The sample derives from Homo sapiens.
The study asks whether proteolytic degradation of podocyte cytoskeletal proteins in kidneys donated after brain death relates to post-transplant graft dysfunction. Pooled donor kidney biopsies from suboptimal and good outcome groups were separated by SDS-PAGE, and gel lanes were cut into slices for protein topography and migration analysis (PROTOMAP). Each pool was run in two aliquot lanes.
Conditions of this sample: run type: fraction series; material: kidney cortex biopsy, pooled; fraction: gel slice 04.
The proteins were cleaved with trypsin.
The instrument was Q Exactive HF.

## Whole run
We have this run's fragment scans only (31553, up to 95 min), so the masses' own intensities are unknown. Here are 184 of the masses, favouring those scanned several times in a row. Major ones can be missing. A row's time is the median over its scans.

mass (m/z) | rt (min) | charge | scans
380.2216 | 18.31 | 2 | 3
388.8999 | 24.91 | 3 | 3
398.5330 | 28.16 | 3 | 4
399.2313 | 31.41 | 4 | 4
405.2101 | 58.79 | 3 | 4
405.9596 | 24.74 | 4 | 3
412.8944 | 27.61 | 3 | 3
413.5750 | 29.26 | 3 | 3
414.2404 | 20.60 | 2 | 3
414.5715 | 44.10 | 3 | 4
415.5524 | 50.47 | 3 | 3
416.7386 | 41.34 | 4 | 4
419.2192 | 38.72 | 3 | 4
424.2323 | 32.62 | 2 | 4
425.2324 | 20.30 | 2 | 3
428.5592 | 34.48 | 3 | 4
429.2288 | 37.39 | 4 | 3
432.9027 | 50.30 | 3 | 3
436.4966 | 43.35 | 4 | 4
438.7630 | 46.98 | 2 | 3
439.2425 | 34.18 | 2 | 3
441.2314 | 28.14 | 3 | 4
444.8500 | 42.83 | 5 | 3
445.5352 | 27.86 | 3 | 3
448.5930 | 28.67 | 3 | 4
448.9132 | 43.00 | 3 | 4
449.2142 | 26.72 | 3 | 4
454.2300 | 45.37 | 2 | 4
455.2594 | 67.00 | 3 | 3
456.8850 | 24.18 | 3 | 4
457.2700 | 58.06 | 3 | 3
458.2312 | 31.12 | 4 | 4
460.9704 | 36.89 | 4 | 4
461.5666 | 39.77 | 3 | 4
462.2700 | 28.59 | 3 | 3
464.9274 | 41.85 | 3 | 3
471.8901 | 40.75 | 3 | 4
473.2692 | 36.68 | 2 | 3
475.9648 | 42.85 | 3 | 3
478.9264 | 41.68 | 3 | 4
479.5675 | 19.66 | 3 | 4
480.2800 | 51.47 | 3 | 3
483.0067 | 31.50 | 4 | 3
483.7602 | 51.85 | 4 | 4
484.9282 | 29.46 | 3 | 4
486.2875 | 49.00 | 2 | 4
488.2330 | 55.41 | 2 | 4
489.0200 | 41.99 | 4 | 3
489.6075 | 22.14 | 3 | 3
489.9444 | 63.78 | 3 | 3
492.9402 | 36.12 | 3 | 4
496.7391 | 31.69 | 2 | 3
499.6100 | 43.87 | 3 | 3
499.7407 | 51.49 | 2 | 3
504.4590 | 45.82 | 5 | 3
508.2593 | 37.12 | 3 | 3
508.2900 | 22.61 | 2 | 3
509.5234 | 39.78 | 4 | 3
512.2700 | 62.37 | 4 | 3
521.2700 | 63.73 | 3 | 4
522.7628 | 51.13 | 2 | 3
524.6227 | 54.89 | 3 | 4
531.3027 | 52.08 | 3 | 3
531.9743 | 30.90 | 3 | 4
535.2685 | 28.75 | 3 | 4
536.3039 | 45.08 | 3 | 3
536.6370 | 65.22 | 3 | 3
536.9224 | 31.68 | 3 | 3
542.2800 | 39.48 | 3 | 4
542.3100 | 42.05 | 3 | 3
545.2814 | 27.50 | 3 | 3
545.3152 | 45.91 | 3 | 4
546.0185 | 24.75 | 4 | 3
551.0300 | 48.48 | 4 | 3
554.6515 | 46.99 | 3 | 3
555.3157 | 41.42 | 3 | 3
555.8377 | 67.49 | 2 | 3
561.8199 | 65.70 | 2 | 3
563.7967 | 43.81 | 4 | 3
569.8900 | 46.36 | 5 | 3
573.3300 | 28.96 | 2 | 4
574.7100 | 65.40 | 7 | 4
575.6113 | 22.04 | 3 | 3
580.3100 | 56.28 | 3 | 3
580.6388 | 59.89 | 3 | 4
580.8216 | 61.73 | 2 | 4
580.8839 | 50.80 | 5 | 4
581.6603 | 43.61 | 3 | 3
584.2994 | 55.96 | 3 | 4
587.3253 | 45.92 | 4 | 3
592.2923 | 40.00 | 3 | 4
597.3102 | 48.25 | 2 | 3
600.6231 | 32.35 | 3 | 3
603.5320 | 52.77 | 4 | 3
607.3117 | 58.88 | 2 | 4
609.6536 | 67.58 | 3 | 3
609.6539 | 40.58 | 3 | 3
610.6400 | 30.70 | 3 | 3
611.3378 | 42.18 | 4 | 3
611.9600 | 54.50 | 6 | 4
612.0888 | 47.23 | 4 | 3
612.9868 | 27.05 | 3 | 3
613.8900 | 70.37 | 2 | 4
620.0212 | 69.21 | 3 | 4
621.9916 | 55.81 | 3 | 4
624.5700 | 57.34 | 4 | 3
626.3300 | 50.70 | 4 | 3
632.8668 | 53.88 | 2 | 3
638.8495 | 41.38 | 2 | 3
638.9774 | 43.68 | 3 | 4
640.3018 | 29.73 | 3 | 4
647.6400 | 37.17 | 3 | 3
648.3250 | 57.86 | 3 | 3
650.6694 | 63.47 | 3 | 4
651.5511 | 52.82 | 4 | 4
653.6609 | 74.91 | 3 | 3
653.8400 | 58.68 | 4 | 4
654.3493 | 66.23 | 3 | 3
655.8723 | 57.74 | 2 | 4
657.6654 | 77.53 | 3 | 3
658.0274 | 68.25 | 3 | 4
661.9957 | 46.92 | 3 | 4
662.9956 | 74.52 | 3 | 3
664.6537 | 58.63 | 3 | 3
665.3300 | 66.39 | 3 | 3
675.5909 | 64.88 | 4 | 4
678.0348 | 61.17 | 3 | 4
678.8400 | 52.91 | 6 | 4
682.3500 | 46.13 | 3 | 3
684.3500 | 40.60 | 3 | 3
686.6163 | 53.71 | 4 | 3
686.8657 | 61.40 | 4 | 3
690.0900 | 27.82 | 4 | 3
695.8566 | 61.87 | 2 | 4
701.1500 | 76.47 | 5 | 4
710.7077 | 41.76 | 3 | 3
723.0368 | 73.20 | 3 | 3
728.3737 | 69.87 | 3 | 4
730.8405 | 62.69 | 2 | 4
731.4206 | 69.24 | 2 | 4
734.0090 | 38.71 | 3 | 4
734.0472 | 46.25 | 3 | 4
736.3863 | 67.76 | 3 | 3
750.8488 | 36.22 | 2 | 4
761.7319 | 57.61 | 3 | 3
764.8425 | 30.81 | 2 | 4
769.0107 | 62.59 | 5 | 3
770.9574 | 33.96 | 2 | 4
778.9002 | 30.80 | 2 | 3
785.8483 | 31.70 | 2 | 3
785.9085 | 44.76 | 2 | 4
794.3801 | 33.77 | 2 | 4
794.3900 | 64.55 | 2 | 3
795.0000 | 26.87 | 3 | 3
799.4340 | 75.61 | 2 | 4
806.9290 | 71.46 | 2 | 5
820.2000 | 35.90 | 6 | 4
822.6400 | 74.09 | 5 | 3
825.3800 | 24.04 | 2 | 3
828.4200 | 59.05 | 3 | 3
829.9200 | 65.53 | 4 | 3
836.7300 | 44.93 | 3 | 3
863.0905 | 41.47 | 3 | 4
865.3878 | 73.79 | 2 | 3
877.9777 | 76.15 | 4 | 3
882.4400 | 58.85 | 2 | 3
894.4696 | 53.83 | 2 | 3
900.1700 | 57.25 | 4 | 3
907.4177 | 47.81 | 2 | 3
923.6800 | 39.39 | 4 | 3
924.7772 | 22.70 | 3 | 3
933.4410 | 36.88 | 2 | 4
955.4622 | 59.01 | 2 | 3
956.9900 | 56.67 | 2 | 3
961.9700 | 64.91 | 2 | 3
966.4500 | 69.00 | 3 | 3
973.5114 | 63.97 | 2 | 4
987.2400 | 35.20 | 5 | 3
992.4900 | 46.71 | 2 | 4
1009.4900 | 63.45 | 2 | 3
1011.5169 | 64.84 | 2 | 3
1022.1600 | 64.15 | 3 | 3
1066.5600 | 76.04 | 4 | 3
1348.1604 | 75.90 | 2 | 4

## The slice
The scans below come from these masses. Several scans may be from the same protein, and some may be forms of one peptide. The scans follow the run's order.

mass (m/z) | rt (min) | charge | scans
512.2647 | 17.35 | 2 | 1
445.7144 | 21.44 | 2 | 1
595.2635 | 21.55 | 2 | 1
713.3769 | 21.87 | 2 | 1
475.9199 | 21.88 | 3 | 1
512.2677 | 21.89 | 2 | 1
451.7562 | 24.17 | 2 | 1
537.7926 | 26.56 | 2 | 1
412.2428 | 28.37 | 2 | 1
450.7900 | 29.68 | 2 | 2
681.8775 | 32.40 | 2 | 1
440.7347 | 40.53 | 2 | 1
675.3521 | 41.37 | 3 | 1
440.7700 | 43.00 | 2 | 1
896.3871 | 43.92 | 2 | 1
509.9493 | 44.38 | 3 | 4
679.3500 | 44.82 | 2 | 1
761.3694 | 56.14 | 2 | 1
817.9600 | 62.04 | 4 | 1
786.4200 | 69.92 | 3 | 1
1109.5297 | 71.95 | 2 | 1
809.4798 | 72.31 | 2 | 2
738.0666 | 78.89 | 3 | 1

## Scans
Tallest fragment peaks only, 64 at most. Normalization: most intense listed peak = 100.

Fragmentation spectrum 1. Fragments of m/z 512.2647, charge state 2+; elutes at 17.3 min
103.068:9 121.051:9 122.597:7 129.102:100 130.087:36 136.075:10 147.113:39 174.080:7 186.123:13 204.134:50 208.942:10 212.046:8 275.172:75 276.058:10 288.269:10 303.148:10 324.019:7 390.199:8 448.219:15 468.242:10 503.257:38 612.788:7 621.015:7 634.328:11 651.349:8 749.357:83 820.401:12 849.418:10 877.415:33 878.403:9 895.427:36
Proposed sequence: YRGKEDAGK
Confidence: 0.98
Explained peaks: y1+ 147.11, y2+ 204.13, y3+ 275.17, y4+ 390.20, b5+ 634.33, b6+ 749.36, b7+ 820.40, b8+ 877.42, y1-H2O+ 129.10, y1-NH3+ 130.09, y2-H2O+ 186.12, b2-NH3+ 303.15, a8+ 849.42, precursor-H2O++ 503.26, imm. Y 136.08

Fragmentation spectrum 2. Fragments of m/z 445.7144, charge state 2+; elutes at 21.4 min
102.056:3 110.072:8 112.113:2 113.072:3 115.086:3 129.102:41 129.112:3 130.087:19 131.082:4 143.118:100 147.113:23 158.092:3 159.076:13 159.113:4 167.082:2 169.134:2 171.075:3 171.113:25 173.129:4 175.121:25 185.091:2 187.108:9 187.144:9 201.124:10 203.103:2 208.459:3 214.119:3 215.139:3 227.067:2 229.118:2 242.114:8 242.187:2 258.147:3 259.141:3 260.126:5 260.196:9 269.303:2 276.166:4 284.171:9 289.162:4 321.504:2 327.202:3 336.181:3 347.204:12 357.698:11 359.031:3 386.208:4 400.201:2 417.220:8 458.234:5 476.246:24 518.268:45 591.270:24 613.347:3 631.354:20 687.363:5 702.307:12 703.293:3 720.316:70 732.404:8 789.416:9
Proposed sequence: AVEDEATR
Confidence: 0.99
Explained peaks: y1+ 175.12, y2+ 276.17, y3+ 347.20, y4+ 476.25, y5+ 591.27, y6+ 720.32, b2+ 171.11, y1-NH3+ 158.09, y2-NH3+ 259.14, y4-H2O+ 458.23, y6-H2O+ 702.31, y6-NH3+ 703.29, a2+ 143.12, internal VE-CO 201.12, internal VE 229.12, imm. E 102.06, imm. R 129.11

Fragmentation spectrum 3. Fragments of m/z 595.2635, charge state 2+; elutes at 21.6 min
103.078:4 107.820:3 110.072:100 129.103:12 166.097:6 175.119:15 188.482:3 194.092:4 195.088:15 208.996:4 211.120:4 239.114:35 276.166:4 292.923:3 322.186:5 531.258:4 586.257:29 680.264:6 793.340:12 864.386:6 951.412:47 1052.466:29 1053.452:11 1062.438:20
Proposed sequence: HTSALC[+57.0215]NAC[+57.0215]R
Confidence: 0.99
Explained peaks: y1+ 175.12, y5+ 680.26, y6+ 793.34, y7+ 864.39, y8+ 951.41, y9+ 1052.47, b2+ 239.11, a2+ 211.12, precursor-H2O++ 586.26, imm. H 110.07

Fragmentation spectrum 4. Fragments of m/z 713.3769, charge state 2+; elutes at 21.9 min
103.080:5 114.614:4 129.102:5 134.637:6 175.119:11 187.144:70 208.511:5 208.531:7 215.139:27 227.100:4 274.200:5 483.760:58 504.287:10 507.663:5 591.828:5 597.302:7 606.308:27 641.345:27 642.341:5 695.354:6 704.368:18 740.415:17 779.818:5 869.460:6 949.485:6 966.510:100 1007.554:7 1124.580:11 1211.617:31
Proposed sequence: TLSGTPEVHSNKR
Confidence: 0.99
Explained peaks: y1+ 175.12, y4+ 504.29, y5+ 641.35, y6+ 740.42, y7+ 869.46, y8+ 966.51, y8++ 483.76, y10+ 1124.58, y11+ 1211.62, y11++ 606.31, b2+ 215.14, y8-NH3+ 949.49, y11-H2O++ 597.30, a2+ 187.14, precursor-H2O++ 704.37, internal PE 227.10

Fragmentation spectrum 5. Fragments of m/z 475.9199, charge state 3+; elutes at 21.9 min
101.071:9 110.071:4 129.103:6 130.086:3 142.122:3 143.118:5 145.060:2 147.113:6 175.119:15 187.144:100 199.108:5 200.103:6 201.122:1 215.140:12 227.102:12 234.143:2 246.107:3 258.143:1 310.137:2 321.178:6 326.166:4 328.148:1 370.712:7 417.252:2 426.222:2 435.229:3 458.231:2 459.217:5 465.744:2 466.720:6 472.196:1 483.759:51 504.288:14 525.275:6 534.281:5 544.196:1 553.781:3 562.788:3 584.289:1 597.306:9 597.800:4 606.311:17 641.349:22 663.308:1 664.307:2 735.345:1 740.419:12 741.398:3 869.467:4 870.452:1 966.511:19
The same neutral mass as scan 4, at another charge and at about the same time. Recurring here: scan 4's y1+, y4+, y5+, y6+, y7+, y8+, y8++ and y11++.
Proposed sequence: TLSGTPEVHSNKR
Confidence: 0.99
Explained peaks: y1+ 175.12, y3+ 417.25, y4+ 504.29, y5+ 641.35, y5++ 321.18, y6+ 740.42, y6++ 370.71, y7+ 869.47, y7++ 435.23, y8+ 966.51, y8++ 483.76, y9++ 534.28, y10++ 562.79, y11++ 606.31, b2+ 215.14, y7-H2O++ 426.22, y9-H2O++ 525.28, y10-H2O++ 553.78, y11-H2O++ 597.31, y11-NH3++ 597.80, a2+ 187.14, internal SG 145.06, internal TP 199.11, internal LS 201.12, internal PE 227.10, internal SGT 246.11, internal LSG 258.14, internal TPE 328.15, internal PEVHSN 664.31, imm. H 110.07

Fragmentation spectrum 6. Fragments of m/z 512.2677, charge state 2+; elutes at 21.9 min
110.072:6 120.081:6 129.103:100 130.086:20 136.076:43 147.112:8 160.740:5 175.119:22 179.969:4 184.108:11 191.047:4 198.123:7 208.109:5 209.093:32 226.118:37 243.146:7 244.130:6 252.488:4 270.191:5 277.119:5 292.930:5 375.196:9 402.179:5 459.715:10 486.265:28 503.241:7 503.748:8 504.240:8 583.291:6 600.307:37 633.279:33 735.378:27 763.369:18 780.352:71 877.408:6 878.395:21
Proposed sequence: RLTDNYNK
Confidence: 0.90
Explained peaks: y1+ 147.11, b2+ 270.19, b4+ 486.27, b5+ 600.31, b6+ 763.37, b7+ 877.41, y1-H2O+ 129.10, y1-NH3+ 130.09, y2-H2O+ 243.15, y2-NH3+ 244.13, a6+ 735.38, precursor-NH3++ 503.75, imm. Y 136.08

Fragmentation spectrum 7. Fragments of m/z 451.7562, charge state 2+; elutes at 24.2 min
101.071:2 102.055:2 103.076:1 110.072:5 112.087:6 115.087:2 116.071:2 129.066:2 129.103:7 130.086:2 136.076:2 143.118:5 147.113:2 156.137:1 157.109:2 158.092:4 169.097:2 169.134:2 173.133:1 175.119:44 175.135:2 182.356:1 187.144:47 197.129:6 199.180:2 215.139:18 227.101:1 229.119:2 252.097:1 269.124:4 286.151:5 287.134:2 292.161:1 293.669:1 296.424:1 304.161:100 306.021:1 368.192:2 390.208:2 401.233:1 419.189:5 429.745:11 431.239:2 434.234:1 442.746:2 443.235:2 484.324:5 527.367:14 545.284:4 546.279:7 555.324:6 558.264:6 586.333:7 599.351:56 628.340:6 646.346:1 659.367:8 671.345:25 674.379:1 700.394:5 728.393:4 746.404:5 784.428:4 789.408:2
Proposed sequence: TLLRDER
Confidence: 0.98
Explained peaks: y1+ 175.12, y2+ 304.16, y3+ 419.19, y6++ 401.23, b2+ 215.14, b4+ 484.32, b5+ 599.35, b6+ 728.39, y1-H2O+ 157.11, y1-NH3+ 158.09, y2-H2O+ 286.15, y2-NH3+ 287.13, y4-NH3+ 558.26, y5-NH3+ 671.35, y6-NH3+ 784.43, b2-H2O+ 197.13, a2+ 187.14, a6+ 700.39, precursor-H2O++ 442.75, imm. E 102.06, imm. R-NH3 112.09

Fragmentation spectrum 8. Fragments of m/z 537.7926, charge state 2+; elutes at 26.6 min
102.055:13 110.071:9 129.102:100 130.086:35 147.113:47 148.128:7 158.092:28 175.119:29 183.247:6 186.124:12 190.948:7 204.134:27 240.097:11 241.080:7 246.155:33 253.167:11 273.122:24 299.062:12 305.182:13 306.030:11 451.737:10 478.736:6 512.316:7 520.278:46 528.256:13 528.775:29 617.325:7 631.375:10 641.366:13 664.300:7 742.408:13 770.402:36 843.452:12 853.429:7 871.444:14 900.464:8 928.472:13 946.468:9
Proposed sequence: LRLEEETGK
Confidence: 0.99
Explained peaks: y1+ 147.11, y2+ 204.13, y3+ 305.18, b4+ 512.32, b5+ 641.37, b6+ 770.40, b7+ 871.44, b8+ 928.47, y1-H2O+ 129.10, y1-NH3+ 130.09, y2-H2O+ 186.12, b2-NH3+ 253.17, a6+ 742.41, a7+ 843.45, imm. E 102.06

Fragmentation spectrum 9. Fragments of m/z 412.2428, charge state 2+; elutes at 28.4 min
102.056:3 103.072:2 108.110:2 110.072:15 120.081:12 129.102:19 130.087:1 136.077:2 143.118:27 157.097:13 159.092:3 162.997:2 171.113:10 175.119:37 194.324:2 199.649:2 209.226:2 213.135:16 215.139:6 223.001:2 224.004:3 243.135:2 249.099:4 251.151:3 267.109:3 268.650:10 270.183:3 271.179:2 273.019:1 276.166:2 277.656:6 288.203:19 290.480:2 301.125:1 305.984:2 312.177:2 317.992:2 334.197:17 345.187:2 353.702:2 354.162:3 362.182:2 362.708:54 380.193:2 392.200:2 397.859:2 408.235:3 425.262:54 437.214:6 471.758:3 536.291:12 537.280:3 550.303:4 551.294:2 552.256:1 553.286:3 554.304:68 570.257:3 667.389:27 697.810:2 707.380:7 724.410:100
Proposed sequence: VGLEHLR
Confidence: 0.99
Explained peaks: y1+ 175.12, y2+ 288.20, y3+ 425.26, y4+ 554.30, y4++ 277.66, y5+ 667.39, y5++ 334.20, y6+ 724.41, y6++ 362.71, b2+ 157.10, b3+ 270.18, y2-NH3+ 271.18, y3-NH3+ 408.24, y4-H2O+ 536.29, y4-NH3+ 537.28, y4-H2O++ 268.65, y6-NH3+ 707.38, y6-H2O++ 353.70, a2+ 129.10, internal GL-CO 143.12, internal GL 171.11, internal LE-CO 215.14, internal LE 243.14, internal EH-H2O 249.10, internal HL 251.15, internal EH 267.11, internal LEH-H2O 362.18, internal LEH 380.19, internal GLEH 437.21, imm. E 102.06, imm. H 110.07

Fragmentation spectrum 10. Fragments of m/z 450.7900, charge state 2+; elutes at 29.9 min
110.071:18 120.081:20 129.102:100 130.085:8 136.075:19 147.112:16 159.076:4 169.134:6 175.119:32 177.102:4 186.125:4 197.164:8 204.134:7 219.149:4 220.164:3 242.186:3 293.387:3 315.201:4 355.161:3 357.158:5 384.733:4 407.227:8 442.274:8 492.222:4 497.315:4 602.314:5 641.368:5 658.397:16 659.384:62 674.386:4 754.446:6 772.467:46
Proposed sequence: unknown

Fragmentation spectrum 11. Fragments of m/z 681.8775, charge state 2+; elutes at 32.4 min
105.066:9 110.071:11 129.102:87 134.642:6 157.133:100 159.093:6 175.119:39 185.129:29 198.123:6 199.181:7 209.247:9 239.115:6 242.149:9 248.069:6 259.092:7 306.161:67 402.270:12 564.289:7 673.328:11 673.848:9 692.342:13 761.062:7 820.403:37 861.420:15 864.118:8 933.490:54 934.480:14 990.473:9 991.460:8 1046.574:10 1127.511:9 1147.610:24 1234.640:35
Proposed sequence: KSTILQQQFNR
Confidence: 0.99
Explained peaks: y1+ 175.12, y4+ 564.29, y5+ 692.34, y6+ 820.40, y7+ 933.49, y8+ 1046.57, y9+ 1147.61, y10+ 1234.64, b2-H2O+ 198.12

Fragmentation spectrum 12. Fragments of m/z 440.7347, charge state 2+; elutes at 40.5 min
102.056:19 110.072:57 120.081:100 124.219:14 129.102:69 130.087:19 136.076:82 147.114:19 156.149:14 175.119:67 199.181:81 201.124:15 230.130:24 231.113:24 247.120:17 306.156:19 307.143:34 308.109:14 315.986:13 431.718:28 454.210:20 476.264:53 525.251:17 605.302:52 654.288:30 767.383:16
Proposed sequence: ILEAFC[+57.0215]K
Confidence: 0.99
Explained peaks: y1+ 147.11, y2+ 307.14, y3+ 454.21, y4+ 525.25, y5+ 654.29, y6+ 767.38, y1-H2O+ 129.10, y1-NH3+ 130.09, a2+ 199.18, imm. E 102.06, imm. F 120.08

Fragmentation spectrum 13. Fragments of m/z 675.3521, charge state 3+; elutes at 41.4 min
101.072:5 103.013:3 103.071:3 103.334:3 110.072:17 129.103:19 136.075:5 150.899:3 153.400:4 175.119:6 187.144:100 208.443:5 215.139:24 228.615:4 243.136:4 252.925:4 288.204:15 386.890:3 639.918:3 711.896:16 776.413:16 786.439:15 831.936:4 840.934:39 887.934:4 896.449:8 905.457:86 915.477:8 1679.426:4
Proposed sequence: TLEEETRIHEAAVQELR
Confidence: 0.99
Explained peaks: y1+ 175.12, y2+ 288.20, y7+ 786.44, y8+ 915.48, y12++ 711.90, y13++ 776.41, y14++ 840.93, y15++ 905.46, b2+ 215.14, y14-H2O++ 831.94, y15-H2O++ 896.45, a2+ 187.14, internal LE 243.14, imm. Q 101.07, imm. H 110.07

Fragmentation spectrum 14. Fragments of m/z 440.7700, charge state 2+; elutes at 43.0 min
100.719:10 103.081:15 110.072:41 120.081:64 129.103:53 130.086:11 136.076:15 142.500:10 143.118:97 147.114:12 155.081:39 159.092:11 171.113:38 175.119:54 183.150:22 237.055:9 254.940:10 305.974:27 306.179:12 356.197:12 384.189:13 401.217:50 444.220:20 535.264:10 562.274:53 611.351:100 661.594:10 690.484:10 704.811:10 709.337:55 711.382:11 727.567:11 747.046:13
Proposed sequence: unknown

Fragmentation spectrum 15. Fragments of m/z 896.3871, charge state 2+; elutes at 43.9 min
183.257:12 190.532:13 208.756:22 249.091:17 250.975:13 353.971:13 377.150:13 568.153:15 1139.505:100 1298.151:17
Proposed sequence: TM[+15.9949]QFEPSTAVYDAC[+57.0215]R
Confidence: 0.60
Alternative assignments: other 0.40
Explained peaks: y10+ 1139.51, b2+ 249.09, b3+ 377.15

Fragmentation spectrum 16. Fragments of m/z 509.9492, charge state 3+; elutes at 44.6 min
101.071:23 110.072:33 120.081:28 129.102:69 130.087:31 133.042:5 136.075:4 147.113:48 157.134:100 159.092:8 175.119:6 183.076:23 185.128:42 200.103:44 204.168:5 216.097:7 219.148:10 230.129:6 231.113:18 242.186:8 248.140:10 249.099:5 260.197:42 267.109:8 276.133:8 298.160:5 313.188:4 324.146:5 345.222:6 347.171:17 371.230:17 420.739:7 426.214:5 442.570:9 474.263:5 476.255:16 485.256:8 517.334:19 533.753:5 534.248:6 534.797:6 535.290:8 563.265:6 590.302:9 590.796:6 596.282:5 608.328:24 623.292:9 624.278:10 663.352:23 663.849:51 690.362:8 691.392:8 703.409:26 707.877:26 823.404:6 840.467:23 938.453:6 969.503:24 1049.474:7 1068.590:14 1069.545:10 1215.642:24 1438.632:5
Proposed sequence: LAQFVEHWKELK
Confidence: 0.90
Explained peaks: y1+ 147.11, y2+ 260.20, y4+ 517.33, y5+ 703.41, y6+ 840.47, y6++ 420.74, y7+ 969.50, y7++ 485.26, y8+ 1068.59, y8++ 534.80, y9+ 1215.64, y9++ 608.33, y11++ 707.88, b2+ 185.13, b3+ 313.19, y1-H2O+ 129.10, y1-NH3+ 130.09, y2-H2O+ 242.19, y3-H2O+ 371.23, y7-H2O++ 476.26, y10-H2O++ 663.35, y10-NH3++ 663.85, a2+ 157.13, internal AQ 200.10, internal QF-CO 248.14, internal EH-H2O 249.10, internal EH 267.11, internal QF 276.13, internal HW 324.15, internal AQF 347.17, imm. Q 101.07, imm. H 110.07, imm. F 120.08, imm. W 159.09

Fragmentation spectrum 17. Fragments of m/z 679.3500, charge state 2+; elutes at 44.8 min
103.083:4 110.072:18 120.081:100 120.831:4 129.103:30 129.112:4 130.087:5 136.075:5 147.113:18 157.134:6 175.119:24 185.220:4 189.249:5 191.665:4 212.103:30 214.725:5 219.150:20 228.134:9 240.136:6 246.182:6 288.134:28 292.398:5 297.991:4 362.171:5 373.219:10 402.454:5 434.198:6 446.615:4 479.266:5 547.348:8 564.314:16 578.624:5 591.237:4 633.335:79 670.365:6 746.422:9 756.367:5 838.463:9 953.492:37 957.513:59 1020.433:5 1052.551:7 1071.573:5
Proposed sequence: GTFVDYQTTVVK
Confidence: 0.85
Alternative assignments: other 0.15
Explained peaks: y1+ 147.11, y2+ 246.18, y5+ 547.35, y7+ 838.46, y8+ 953.49, y9+ 1052.55, y1-H2O+ 129.10, y1-NH3+ 130.09, b3-H2O+ 288.13, internal FVD 362.17, imm. F 120.08, imm. Y 136.08

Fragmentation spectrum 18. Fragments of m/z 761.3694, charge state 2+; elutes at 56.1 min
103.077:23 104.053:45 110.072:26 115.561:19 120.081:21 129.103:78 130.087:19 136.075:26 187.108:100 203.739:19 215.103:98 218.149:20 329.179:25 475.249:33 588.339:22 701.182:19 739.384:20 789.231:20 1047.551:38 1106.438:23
Proposed sequence: DVMEGSAMLIQEAK
Confidence: 0.90
Explained peaks: y2+ 218.15, y4+ 475.25, y5+ 588.34, y10+ 1047.55, b2+ 215.10, y1-H2O+ 129.10, y1-NH3+ 130.09, y3-H2O+ 329.18, a2+ 187.11, imm. M 104.05

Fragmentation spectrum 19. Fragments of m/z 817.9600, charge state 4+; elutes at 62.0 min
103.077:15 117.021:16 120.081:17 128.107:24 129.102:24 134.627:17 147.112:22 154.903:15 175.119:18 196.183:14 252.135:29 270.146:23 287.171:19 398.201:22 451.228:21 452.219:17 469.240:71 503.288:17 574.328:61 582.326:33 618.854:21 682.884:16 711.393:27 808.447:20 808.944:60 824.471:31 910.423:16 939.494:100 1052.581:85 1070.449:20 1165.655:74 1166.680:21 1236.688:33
Proposed sequence: unassigned

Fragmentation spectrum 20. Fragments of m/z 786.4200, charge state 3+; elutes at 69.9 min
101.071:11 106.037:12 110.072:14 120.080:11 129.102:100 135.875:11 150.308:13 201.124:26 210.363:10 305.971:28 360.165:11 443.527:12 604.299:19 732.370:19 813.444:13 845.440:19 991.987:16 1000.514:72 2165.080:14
Proposed sequence: no confident match

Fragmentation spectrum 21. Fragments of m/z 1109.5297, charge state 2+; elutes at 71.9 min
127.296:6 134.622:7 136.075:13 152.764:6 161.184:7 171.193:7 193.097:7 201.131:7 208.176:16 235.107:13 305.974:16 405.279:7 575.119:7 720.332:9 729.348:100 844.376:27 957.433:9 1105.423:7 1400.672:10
Proposed sequence: AYADEVAVAEELLDPEEAQR
Confidence: 0.60
Alternative assignments: other 0.40
Explained peaks: y6+ 729.35, y7+ 844.38, b2+ 235.11, b7+ 720.33, imm. Y 136.08

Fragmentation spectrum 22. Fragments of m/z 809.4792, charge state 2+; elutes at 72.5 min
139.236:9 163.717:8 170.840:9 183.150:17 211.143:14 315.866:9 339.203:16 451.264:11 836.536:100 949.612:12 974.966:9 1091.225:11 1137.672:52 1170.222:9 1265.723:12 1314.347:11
Proposed sequence: AAPLQGMLPGLLAPLR
Confidence: 0.90
Explained peaks: y8+ 836.54, y9+ 949.61, y11+ 1137.67, y12+ 1265.72, internal PL-CO 183.15, internal PL 211.14, internal PLQ 339.20

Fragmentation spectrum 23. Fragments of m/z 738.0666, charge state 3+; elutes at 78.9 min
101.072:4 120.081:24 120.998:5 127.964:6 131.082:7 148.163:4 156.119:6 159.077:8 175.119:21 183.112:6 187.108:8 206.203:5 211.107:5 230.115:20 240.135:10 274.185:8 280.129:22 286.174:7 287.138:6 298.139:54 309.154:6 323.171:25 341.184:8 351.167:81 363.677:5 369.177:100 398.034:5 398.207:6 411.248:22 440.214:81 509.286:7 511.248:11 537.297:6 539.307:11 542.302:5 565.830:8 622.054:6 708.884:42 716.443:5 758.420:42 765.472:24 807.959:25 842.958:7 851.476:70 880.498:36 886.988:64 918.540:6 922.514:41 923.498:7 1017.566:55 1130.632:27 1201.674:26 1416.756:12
Proposed sequence: [-17.0265]-QVSAAASVVSQALHDLLQHVR
Confidence: 0.99
Explained peaks: y1+ 175.12, y2+ 274.19, y3+ 411.25, y4+ 539.31, y6+ 765.47, y7+ 880.50, y8+ 1017.57, y8++ 509.29, y9+ 1130.63, y9++ 565.83, y10+ 1201.67, y12+ 1416.76, y12++ 708.88, y13++ 758.42, y14++ 807.96, y15++ 851.48, y16++ 886.99, y17++ 922.51, b2+ 211.11, b3+ 298.14, b4+ 369.18, b5+ 440.21, b6+ 511.25, y15-NH3++ 842.96, b3-H2O+ 280.13, b4-H2O+ 351.17, a2+ 183.11, a4+ 341.18, internal SA-CO 131.08, internal SA 159.08, internal VS 187.11, internal SAA 230.12, internal SVV 286.17, imm. Q 101.07

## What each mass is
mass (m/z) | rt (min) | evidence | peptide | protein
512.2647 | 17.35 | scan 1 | YRGKEDAGK | RER1
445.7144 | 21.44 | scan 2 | AVEDEATR | TLN2
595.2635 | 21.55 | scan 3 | HTSALC[+57.0215]NAC[+57.0215]R | TLN2
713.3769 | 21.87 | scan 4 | TLSGTPEVHSNKR | COL6A3
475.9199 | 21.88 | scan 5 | TLSGTPEVHSNKR | COL6A3
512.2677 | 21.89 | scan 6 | RLTDNYNK | PLXND1
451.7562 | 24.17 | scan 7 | TLLRDER | TLN2 (or a close relative)
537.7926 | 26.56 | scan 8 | LRLEEETGK | SLC22A2
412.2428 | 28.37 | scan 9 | VGLEHLR | COL6A3
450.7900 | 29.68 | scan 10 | unassigned | -
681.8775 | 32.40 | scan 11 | KSTILQQQFNR | TLN2
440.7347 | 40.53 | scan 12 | ILEAFC[+57.0215]K | PLXND1
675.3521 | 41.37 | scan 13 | TLEEETRIHEAAVQELR | MYH14
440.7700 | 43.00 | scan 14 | unassigned | -
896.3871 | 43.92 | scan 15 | TM[+15.9949]QFEPSTAVYDAC[+57.0215]R (uncertain) | TLN2, if the peptide is right
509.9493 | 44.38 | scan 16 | LAQFVEHWKELK | SPTAN1
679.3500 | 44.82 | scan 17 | GTFVDYQTTVVK | TLN2
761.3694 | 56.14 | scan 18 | DVMEGSAMLIQEAK | TLN2
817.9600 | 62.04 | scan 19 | unassigned | -
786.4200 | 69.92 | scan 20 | unassigned | -
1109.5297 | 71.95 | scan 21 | AYADEVAVAEELLDPEEAQR (uncertain) | PLXND1, if the peptide is right
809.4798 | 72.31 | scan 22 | AAPLQGMLPGLLAPLR | COL6A3
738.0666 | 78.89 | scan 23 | [-17.0265]-QVSAAASVVSQALHDLLQHVR | TLN2

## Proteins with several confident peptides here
- Scans 2, 3, 7, 11, 17, 18 and 23: 7 peptides of Talin-2 (TLN2, Q9Y4G6). These scans cover residues 152-158, 431-441, 769-789, 1159-1172, 1503-1512, 1849-1860 and 2135-2142 of its 2542 residues. 1 of the peptides could also come from a close relative. Scan 15 may belong here too.
- Scans 4, 5, 9 and 22: 3 peptides of Collagen alpha-3(VI) chain (COL6A3, P12111). These scans cover residues 610-638 and 1721-1727 of its 3177 residues.
- Scans 6 and 12: 2 peptides of Plexin-D1 (PLXND1, Q9Y4D7). These scans cover residues 119-126 and 1587-1593 of its 1925 residues. Scan 21 may belong here too.